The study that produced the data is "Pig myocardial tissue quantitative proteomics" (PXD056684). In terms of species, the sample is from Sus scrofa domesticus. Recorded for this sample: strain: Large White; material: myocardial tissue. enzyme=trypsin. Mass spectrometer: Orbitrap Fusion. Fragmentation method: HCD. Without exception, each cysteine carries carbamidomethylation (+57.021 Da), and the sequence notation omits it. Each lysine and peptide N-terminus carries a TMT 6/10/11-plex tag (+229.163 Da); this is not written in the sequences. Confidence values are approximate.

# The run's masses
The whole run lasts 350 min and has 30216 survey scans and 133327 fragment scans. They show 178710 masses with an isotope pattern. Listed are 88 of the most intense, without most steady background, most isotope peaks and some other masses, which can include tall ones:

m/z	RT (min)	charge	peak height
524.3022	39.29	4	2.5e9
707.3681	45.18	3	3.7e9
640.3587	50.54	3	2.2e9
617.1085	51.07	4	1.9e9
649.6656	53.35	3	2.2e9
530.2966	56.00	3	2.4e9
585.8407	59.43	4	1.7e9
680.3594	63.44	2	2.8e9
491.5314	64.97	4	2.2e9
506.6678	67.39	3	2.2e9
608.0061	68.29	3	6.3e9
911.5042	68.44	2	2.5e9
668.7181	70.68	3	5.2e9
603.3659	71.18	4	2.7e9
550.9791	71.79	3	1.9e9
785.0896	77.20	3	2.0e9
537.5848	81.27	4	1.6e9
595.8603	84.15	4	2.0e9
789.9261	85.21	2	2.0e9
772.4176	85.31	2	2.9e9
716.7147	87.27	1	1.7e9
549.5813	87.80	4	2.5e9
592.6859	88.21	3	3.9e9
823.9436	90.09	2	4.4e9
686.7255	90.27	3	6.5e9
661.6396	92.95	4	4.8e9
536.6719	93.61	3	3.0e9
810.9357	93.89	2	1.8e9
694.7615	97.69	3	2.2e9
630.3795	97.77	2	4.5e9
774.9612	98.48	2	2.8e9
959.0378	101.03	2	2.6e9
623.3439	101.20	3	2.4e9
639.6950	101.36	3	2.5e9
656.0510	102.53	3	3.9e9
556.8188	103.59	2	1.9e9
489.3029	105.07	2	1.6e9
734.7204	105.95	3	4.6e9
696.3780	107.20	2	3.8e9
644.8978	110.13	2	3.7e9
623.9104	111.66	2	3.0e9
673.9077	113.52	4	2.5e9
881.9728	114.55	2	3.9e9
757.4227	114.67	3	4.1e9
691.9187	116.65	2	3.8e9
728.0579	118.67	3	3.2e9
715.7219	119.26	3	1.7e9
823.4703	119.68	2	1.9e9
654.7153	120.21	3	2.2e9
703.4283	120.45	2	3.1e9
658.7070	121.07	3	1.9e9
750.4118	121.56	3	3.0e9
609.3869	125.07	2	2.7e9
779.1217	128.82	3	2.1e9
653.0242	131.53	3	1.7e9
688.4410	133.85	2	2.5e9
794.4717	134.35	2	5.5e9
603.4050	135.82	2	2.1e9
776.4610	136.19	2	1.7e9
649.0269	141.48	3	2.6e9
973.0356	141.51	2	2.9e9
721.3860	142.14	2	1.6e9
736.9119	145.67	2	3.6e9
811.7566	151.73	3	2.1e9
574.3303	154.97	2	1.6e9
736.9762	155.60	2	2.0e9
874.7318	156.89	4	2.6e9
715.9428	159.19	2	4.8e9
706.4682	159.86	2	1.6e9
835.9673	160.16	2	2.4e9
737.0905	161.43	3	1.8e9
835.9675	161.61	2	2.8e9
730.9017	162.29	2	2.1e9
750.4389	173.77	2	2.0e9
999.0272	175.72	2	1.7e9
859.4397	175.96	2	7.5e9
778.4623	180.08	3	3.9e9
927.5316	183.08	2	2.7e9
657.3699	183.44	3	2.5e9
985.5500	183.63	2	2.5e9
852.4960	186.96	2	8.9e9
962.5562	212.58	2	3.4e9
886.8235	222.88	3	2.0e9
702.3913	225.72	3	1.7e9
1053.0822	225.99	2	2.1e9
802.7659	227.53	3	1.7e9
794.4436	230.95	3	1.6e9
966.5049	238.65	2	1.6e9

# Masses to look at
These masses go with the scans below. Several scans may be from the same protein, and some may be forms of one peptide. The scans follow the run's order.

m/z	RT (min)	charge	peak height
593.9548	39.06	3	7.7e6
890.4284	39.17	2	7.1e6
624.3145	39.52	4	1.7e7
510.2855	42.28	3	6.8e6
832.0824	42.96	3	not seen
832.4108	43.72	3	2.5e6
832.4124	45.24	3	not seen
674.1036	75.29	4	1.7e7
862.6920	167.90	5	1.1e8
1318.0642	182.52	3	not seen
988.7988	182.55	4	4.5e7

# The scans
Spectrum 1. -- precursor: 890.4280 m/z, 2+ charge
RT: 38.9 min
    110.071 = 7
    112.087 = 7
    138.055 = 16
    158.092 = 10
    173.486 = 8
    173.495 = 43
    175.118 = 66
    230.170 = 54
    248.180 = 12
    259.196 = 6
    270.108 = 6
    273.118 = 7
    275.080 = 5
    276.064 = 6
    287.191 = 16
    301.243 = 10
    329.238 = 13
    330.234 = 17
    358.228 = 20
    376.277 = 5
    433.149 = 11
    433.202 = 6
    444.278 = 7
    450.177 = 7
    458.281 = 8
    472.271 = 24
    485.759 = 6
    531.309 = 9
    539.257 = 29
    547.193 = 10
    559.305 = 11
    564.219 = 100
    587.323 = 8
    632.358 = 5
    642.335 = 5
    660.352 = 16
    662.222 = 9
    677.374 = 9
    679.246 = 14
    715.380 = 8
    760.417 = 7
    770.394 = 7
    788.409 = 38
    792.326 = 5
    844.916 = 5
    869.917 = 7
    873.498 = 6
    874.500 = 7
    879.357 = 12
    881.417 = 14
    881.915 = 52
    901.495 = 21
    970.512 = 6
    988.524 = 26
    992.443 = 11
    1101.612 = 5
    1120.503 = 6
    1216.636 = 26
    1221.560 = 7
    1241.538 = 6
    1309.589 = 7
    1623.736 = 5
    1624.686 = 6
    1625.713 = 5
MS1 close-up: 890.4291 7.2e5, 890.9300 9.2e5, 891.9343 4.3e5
Assignment: GANSTQLSIDNCDR (firm, 99%)
Protein: Titin (A0A8D1CN76)
Peak assignments: immonium R-NH3 at 112.09; y1-NH3 at 158.09; y1 at 175.12; whole tag at 230.17; a1 at 259.20; y2-NH3 at 273.12; internal NC at 275.08; internal CD at 276.06; b1 at 287.19; a2 at 330.23; b2 at 358.23; y3-NH3 at 433.15; a3 at 444.28; y3 at 450.18; b3 at 472.27; a4 at 531.31; y4-NH3 at 547.19; b4 at 559.31; y4 at 564.22; a5 at 632.36; b5-H2O at 642.34; b5 at 660.35; y5-NH3 at 662.22; y5 at 679.25; a6 at 760.42; b6-H2O at 770.39; b6 at 788.41; y6 at 792.33; a7 at 873.50; a7 13C at 874.50; y7 at 879.36; parent-H2O^2 at 881.42; parent-NH3^2 at 881.92; b7 at 901.50; b8-H2O at 970.51; b8 at 988.52; y8 at 992.44; b9 at 1101.61; y9 at 1120.50; b10 at 1216.64; y10 at 1221.56

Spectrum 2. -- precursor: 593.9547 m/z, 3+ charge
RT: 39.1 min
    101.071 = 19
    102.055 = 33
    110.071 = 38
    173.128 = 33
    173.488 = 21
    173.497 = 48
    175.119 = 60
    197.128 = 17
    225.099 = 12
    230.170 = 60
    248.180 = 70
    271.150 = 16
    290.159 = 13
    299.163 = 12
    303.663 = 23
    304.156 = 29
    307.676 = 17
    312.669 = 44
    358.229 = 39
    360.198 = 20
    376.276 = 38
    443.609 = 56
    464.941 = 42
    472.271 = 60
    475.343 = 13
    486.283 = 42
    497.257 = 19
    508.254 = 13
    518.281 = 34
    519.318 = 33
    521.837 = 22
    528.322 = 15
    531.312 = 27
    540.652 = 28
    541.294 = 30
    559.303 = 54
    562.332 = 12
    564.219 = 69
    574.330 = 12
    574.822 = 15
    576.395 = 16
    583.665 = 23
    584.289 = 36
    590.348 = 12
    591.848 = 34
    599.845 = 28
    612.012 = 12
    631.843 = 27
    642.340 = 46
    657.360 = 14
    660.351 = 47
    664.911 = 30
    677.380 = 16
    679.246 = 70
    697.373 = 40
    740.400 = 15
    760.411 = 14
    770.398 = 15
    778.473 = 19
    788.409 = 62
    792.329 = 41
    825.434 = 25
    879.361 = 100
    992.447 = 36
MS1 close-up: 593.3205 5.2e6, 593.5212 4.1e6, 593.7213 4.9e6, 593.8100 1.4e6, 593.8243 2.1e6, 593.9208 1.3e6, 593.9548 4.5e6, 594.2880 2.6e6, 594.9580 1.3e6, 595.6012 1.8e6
The same neutral mass as scan 1, at another charge and at about the same time. The peaks in common include scan 1's b5, b6, y1, y4, y5, y6, y7 and y8.
Assignment: GANSTQLSIDNCDR (firm, 99%)
Protein: Titin (A0A8D1CN76)
Peak assignments: immonium Q at 101.07; y1 at 175.12; whole tag at 230.17; b2 at 358.23; b3 at 472.27; a4 at 531.31; b4-H2O at 541.29; b4 at 559.30; y4 at 564.22; b5-H2O at 642.34; b5 at 660.35; y5 at 679.25; a6 at 760.41; b6-H2O at 770.40; b6 at 788.41; y6 at 792.33; y7 at 879.36; y8 at 992.45
Likely also present: KKM[+15.9949]EGDLNEM[+15.9949]EIQLSHANR (5+), giving y3 at 360.20; y4 at 497.26; y5 at 584.29; y6 at 697.37; y7 at 825.43

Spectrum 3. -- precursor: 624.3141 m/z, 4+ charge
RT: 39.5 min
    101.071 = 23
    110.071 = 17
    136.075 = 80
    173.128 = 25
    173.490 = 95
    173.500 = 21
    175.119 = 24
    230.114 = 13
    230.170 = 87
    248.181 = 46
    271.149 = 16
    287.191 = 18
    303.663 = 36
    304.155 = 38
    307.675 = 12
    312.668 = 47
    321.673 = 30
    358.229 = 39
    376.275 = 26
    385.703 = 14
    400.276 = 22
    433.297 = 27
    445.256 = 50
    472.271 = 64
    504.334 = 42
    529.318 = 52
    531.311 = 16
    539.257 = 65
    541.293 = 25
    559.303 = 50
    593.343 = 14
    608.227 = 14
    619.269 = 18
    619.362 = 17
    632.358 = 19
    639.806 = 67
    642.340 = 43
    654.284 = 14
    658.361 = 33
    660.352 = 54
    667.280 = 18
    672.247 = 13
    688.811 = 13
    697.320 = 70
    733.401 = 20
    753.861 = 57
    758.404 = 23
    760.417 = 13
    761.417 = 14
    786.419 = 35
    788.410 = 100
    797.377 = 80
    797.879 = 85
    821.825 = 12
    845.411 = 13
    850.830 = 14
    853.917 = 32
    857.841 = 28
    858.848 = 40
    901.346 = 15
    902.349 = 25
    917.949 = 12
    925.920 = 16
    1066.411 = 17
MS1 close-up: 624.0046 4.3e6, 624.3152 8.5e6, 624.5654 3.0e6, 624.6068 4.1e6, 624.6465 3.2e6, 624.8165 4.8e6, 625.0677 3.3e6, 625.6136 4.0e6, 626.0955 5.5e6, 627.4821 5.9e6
Compared with scan 2, this peptide measures about 714.39 Da heavier. Recurring here: that scan's b2, b3, b4, b5 and b6.
Assignment: GANSTQLSIDNCDRNDAGK (firm, 99%)
Protein: Titin (A0A8D1CN76)
Peak assignments: immonium Q at 101.07; internal TQ at 230.11; whole tag at 230.17; internal RN at 271.15; b1 at 287.19; b2 at 358.23; y1 at 376.28; y2 at 433.30; y6^2 at 445.26; b3 at 472.27; y3 at 504.33; a4 at 531.31; b4-H2O at 541.29; b4 at 559.30; y4 at 619.36; a5 at 632.36; y9^2 at 639.81; b5-H2O at 642.34; b5 at 660.35; y10-NH3^2 at 688.81; y10^2 at 697.32; y5 at 733.40; y11^2 at 753.86; a6 at 760.42; b6 at 788.41; y12^2 at 797.38; y12^2 13C at 797.88; y13-NH3^2 at 845.41; y13^2 at 853.92; y14^2 at 917.95

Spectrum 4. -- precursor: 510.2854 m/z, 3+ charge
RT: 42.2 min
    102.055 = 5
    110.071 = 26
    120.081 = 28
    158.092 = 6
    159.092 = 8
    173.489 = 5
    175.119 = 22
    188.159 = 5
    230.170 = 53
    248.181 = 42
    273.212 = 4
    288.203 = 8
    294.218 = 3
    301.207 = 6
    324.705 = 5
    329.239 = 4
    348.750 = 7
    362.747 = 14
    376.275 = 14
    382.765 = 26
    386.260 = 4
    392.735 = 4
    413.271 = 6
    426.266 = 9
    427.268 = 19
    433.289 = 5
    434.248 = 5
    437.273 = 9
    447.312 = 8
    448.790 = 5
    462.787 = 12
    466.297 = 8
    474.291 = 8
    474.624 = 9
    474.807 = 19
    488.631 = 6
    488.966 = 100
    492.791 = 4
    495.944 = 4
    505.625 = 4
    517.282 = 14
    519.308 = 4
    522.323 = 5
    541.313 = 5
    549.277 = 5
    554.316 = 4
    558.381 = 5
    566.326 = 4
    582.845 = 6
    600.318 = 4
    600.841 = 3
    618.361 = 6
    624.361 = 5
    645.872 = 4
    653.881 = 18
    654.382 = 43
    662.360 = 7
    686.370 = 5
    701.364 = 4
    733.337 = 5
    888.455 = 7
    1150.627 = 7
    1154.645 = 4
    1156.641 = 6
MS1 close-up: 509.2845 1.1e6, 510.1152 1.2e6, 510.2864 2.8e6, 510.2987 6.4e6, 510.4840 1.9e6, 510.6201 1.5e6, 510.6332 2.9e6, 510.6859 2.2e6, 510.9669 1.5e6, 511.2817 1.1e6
Assignment: GRPTPEITWSR (good, 90%)
Protein: Titin (A0A8D1CN76)
Peak assignments: immonium E at 102.06; y1-NH3 at 158.09; immonium W at 159.09; y1 at 175.12; whole tag at 230.17; b2-NH3 at 426.27; b6^2 at 434.25; b8^2 at 541.31; y4 at 549.28; b4-NH3 at 624.36; y5 at 662.36; y7 at 888.46

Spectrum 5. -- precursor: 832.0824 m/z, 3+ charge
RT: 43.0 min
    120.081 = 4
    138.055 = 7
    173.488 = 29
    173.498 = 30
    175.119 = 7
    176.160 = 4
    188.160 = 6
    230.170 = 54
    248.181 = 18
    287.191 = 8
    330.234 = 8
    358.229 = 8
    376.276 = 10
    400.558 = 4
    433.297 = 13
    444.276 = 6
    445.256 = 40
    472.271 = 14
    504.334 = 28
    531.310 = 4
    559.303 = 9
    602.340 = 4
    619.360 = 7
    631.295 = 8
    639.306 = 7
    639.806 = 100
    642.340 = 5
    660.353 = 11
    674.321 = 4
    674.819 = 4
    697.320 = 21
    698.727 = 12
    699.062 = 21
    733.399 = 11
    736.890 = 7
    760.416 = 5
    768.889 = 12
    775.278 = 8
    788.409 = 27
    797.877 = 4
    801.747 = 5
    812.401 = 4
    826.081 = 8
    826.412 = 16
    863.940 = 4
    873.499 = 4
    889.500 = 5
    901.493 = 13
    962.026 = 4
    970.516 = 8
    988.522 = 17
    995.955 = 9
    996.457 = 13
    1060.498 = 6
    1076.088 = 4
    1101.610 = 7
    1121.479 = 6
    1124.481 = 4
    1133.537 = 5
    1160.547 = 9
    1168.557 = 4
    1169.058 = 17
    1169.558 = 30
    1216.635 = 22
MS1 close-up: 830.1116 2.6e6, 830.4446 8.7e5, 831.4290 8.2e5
The same neutral mass as scan 3, in a different charge state, but 4 min later. The peaks in common include scan 3's y1, y2, y3, y4, y5, y6^2, y9^2 and y10^2.
Assignment: GANSTQLSIDNCDRNDAGK (firm, 99%)
Protein: Titin (A0A8D1CN76)
Peak assignments: whole tag at 230.17; b1 at 287.19; a2 at 330.23; b2 at 358.23; y1 at 376.28; y2 at 433.30; a3 at 444.28; y6^2 at 445.26; b3 at 472.27; y3 at 504.33; a4 at 531.31; b4 at 559.30; y4-NH3 at 602.34; y4 at 619.36; y9-NH3^2 at 631.30; y9^2 at 639.81; b5-H2O at 642.34; b5 at 660.35; y10^2 at 697.32; y5 at 733.40; a6 at 760.42; b6 at 788.41; parent-H2O^3 at 826.08; parent-NH3^3 at 826.41; a7 at 873.50; y6 at 889.50; b7 at 901.49; b8-H2O at 970.52; b8 at 988.52; b16^2 at 995.96; b16^2 13C at 996.46; y17-NH3^2 at 1060.50; b9 at 1101.61; b10 at 1216.64

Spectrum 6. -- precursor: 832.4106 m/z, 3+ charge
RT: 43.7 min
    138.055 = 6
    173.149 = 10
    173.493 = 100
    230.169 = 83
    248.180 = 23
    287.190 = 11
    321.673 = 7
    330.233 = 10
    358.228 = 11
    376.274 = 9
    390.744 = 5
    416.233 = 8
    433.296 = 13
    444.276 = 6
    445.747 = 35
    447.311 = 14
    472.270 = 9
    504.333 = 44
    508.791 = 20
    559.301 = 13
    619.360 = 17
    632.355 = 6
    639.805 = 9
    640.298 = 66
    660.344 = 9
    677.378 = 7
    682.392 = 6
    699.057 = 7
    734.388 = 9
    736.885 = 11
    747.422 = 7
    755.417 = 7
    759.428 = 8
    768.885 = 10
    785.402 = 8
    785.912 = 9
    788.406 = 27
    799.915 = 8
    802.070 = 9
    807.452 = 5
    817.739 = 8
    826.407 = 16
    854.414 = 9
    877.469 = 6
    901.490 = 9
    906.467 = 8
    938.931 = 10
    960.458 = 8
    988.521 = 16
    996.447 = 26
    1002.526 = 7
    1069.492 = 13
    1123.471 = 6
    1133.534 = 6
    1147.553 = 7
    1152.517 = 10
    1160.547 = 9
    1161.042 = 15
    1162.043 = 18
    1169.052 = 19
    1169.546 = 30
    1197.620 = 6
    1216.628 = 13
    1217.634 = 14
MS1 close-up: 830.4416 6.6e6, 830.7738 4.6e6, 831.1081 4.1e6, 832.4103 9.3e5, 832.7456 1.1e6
Against scan 3, the neutral mass is about 0.98 Da heavier. Recurring here: scan 3's b3, b4, b5, b6, y1, y2, y3 and y4. Moved by the same mass, divided by the ion's charge: scan 3's y5 to 734.39, y6^2 to 445.75, y9^2 to 640.30, y13^2 to 854.41.
Assignment: GANSTQLSIDNCDRN[+0.9840]DAGK (firm, 98%)
Protein: Titin (A0A8D1CN76)
Peak assignments: whole tag at 230.17; b1 at 287.19; a2 at 330.23; b2 at 358.23; y1 at 376.27; y2 at 433.30; a3 at 444.28; y6^2 at 445.75; b3 at 472.27; y3 at 504.33; b4 at 559.30; y4 at 619.36; a5 at 632.36; y9^2 at 640.30; b5 at 660.34; y5 at 734.39; b6 at 788.41; parent-H2O^3 at 826.41; y13^2 at 854.41; b7 at 901.49; b15^2 at 938.93; y15-NH3^2 at 960.46; b8 at 988.52; b16^2 at 996.45; y17^2 at 1069.49; b10 at 1216.63; b10 13C at 1217.63

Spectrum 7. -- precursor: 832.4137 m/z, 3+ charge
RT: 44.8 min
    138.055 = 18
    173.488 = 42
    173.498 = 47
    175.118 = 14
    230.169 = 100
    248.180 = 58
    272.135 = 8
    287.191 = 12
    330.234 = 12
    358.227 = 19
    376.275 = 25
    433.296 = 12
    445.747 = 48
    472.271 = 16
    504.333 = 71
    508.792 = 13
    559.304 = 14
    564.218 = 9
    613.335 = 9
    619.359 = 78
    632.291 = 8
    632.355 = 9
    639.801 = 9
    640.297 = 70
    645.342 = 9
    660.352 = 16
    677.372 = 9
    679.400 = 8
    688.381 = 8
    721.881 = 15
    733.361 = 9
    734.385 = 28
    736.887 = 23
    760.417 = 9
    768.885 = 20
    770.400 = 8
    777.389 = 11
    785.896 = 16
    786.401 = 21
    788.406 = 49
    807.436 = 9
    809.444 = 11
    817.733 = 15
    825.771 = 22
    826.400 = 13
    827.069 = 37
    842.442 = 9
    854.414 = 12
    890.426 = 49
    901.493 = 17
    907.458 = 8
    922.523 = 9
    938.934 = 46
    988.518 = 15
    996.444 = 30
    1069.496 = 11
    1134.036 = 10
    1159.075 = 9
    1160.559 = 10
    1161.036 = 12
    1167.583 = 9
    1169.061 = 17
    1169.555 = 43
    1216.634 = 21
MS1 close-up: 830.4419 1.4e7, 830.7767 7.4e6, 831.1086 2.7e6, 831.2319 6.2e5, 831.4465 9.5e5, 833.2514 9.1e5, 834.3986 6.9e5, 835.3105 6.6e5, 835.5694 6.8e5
The same precursor as scan 6. Shared peaks include scan 6's y2, y3, y4, y5, y6^2, y9^2, y13^2 and y17^2.
Assignment: GANSTQLSIDNCDRN[+0.9840]DAGK (firm, 99%)
Protein: Titin (A0A8D1CN76)
Peak assignments: whole tag at 230.17; internal DR at 272.14; b1 at 287.19; a2 at 330.23; b2 at 358.23; y1 at 376.28; y2 at 433.30; y6^2 at 445.75; b3 at 472.27; y3 at 504.33; b4 at 559.30; y4 at 619.36; a5 at 632.36; y9^2 at 640.30; b5 at 660.35; y5 at 734.39; a6 at 760.42; b6-H2O at 770.40; b6 at 788.41; parent-H2O^3 at 826.40; y13^2 at 854.41; b7 at 901.49; b15^2 at 938.93; b8 at 988.52; b16^2 at 996.44; y17^2 at 1069.50; b10 at 1216.63

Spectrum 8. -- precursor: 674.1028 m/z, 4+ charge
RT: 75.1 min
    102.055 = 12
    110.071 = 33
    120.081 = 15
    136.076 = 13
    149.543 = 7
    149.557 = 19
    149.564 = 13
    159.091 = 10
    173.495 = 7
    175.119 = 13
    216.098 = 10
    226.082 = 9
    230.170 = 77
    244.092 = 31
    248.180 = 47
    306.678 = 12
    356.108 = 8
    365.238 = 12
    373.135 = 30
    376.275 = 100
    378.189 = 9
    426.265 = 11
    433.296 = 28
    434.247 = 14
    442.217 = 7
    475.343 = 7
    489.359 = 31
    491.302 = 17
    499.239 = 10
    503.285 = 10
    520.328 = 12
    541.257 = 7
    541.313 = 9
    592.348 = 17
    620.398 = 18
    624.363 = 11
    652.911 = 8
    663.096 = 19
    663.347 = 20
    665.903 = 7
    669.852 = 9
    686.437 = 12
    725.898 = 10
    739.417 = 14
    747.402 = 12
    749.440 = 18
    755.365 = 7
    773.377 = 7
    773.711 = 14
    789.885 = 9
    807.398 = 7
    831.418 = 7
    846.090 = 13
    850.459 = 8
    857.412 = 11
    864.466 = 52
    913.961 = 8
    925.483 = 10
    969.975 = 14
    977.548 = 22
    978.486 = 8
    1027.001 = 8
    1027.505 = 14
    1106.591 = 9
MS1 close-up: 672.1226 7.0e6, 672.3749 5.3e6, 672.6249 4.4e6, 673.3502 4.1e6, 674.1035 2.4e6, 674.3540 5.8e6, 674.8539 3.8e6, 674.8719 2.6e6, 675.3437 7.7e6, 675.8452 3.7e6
Assignment: GRPTPEITWSREEGEFTDK (firm, 99%)
Protein: Titin (A0A8D1CN76)
Peak assignments: immonium E at 102.06; immonium F at 120.08; immonium W at 159.09; whole tag at 230.17; y1 at 376.28; b2-NH3 at 426.27; b6^2 at 434.25; y2 at 491.30; b8^2 at 541.31; y3 at 592.35; b4-NH3 at 624.36; parent-NH3^4 at 669.85; y4 at 739.42; b11-NH3^2 at 747.40; b18^3 at 773.38; b18^3 13C at 773.71; b6-NH3 at 850.46; y12^2 at 857.41; y13^2 at 913.96; y6 at 925.48; y14-NH3^2 at 969.98; y14^2 at 978.49; y15^2 at 1027.00; y15^2 13C at 1027.51

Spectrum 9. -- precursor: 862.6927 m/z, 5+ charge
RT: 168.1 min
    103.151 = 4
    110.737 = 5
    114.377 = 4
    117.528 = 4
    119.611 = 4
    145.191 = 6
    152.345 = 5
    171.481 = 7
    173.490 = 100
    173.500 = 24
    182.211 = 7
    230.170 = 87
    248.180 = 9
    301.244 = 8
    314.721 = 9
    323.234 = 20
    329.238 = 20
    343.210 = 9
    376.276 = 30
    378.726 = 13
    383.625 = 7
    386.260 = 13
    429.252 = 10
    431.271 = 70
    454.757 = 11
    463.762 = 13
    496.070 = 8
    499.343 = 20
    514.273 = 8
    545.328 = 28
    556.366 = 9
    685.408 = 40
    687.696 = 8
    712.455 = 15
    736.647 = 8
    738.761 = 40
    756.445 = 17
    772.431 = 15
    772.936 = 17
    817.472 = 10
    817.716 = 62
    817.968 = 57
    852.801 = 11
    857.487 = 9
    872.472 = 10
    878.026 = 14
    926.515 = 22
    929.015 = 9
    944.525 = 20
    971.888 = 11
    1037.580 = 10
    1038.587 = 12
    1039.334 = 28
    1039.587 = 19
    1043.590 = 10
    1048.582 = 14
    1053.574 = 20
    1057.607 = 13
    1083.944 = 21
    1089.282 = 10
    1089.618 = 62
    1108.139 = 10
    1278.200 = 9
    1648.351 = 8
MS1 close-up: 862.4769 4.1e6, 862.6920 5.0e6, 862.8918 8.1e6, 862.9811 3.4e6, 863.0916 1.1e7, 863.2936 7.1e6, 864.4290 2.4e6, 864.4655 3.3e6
Assignment: VGLGEATSVPGTVKPEDKLEAPELDLDSELRK (firm, 99%)
Protein: Titin (A0A8D1CN76)
Peak assignments: whole tag at 230.17; a1 at 301.24; y3-NH3^2 at 314.72; y3^2 at 323.23; b1 at 329.24; y1 at 376.28; b2 at 386.26; y5^2 at 431.27; b3 at 499.34; y7^2 at 545.33; b4 at 556.37; b5 at 685.41; internal PGTVK at 712.46; y15^3 at 738.76; b6 at 756.45; y11^2 at 772.43; y11^2 13C at 772.94; b7 at 857.49; y13^2 at 872.47; b14^2 at 878.03; b8-H2O at 926.52; y14^2 at 929.02; b8 at 944.53; b17-H2O^2 at 1039.59; b9 at 1043.59; b17^2 at 1048.58; y23^3 at 1089.62; y18^2 at 1278.20

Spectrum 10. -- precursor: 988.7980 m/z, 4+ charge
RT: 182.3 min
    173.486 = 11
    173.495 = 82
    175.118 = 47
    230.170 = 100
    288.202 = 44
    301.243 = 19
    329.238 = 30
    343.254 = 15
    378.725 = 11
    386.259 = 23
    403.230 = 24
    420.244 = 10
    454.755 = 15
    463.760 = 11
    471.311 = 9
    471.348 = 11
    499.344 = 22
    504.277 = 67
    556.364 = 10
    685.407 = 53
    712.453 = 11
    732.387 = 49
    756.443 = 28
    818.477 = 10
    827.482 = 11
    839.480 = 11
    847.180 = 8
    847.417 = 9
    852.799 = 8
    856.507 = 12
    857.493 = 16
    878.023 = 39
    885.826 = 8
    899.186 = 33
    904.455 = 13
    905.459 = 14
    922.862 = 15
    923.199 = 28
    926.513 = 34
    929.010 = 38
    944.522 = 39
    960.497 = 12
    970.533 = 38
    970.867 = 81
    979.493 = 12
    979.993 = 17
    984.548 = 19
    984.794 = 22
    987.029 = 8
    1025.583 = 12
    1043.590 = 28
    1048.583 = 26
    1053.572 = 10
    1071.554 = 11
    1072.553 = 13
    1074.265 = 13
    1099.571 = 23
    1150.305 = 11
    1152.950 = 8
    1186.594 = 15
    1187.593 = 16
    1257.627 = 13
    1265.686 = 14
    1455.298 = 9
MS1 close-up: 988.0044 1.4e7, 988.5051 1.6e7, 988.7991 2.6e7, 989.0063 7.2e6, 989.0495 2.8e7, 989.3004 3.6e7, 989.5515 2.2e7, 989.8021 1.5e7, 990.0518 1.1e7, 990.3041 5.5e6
Compared with scan 9, this peptide measures about 357.26 Da lighter. The peaks in common include that scan's b4, b5, b6, b7, b8, b9, b14^2 and b17^2. Shifted by that mass, divided by the ion's charge: scan 9's y18^2 to 1099.57 (y17^2 here), y23^3 to 970.53 (y22^3 here).
Assignment: VGLGEATSVPGTVKPEDKLEAPELDLDSELR (firm, 99%)
Protein: Titin (A0A8D1CN76)
Peak assignments: y1 at 175.12; whole tag at 230.17; y2 at 288.20; a1 at 301.24; b1 at 329.24; b2 at 386.26; a3 at 471.35; b3 at 499.34; y4 at 504.28; b4 at 556.36; b5 at 685.41; internal PGTVK at 712.45; y6 at 732.39; b6 at 756.44; b18^3 at 818.48; b7-H2O at 839.48; y7 at 847.42; b7 at 857.49; b14^2 at 878.02; b20^3 at 899.19; b21^3 at 922.86; b21^3 13C at 923.20; b8-H2O at 926.51; y14^2 at 929.01; b8 at 944.52; y8 at 960.50; y22^3 at 970.53; y22^3 13C at 970.87; parent-NH3^4 at 984.55; parent-NH3^4 13C at 984.79; b9-H2O at 1025.58; b9 at 1043.59; b17^2 at 1048.58; b25^3 at 1074.27; y17^2 at 1099.57; b27^3 at 1150.31; y10 at 1186.59; y10 13C at 1187.59; y11 at 1257.63; y22^2 at 1455.30

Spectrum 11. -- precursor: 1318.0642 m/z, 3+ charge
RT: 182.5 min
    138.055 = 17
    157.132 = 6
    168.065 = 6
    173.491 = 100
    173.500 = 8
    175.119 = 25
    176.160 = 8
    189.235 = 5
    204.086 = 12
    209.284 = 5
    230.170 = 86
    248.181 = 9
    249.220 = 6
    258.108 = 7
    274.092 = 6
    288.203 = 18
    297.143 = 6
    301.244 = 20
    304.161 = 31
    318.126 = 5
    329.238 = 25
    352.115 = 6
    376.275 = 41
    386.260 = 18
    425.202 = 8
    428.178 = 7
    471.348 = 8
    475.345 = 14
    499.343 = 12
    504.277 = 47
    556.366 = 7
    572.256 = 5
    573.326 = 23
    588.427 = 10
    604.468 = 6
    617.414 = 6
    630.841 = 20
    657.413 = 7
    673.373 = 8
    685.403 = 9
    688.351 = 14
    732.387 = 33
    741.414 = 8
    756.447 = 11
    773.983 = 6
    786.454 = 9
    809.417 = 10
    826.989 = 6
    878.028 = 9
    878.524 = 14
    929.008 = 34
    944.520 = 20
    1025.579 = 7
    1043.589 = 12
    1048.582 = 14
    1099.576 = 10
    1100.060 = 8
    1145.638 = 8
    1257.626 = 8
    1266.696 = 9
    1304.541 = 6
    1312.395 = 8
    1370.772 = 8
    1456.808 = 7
The same neutral mass as scan 10, at another charge and at about the same time. Shared peaks include that scan's b17^2, y1, y2, y4, y6, y11, y14^2 and y17^2.
Assignment: VGLGEATSVPGTVKPEDKLEAPELDLDSELR (firm, 99%)
Protein: Titin (A0A8D1CN76)
Peak assignments: y1 at 175.12; whole tag at 230.17; internal GEA at 258.11; y2 at 288.20; a1 at 301.24; b1 at 329.24; b2 at 386.26; a3 at 471.35; b3 at 499.34; y4 at 504.28; b4 at 556.37; a5 at 657.41; b5 at 685.40; y6 at 732.39; b6 at 756.45; b14^2 at 878.03; b14^2 13C at 878.52; y14^2 at 929.01; b8 at 944.52; b9-H2O at 1025.58; b9 at 1043.59; b17^2 at 1048.58; y17^2 at 1099.58; y11 at 1257.63; parent-NH3^3 at 1312.40

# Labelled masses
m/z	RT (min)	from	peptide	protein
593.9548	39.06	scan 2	GANSTQLSIDNCDR	Titin (A0A8D1CN76)
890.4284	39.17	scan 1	GANSTQLSIDNCDR	Titin (A0A8D1CN76)
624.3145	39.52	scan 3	GANSTQLSIDNCDRNDAGK	Titin (A0A8D1CN76)
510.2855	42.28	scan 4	GRPTPEITWSR	Titin (A0A8D1CN76)
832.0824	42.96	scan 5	GANSTQLSIDNCDRNDAGK	Titin (A0A8D1CN76)
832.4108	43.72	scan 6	GANSTQLSIDNCDRN[+0.9840]DAGK	Titin (A0A8D1CN76)
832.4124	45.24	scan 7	GANSTQLSIDNCDRN[+0.9840]DAGK	Titin (A0A8D1CN76)
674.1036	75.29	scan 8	GRPTPEITWSREEGEFTDK	Titin (A0A8D1CN76)
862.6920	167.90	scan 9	VGLGEATSVPGTVKPEDKLEAPELDLDSELRK	Titin (A0A8D1CN76)
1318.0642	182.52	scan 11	VGLGEATSVPGTVKPEDKLEAPELDLDSELR	Titin (A0A8D1CN76)
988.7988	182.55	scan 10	VGLGEATSVPGTVKPEDKLEAPELDLDSELR	Titin (A0A8D1CN76)

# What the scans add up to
- Scans 1, 2, 3, 4, 5, 6, 7, 8, 9, 10 and 11: 6 peptides of Titin (A0A8D1CN76). These scans cover residues 17598-17629, 17647-17665 and 17671-17689 of its 27023 residues.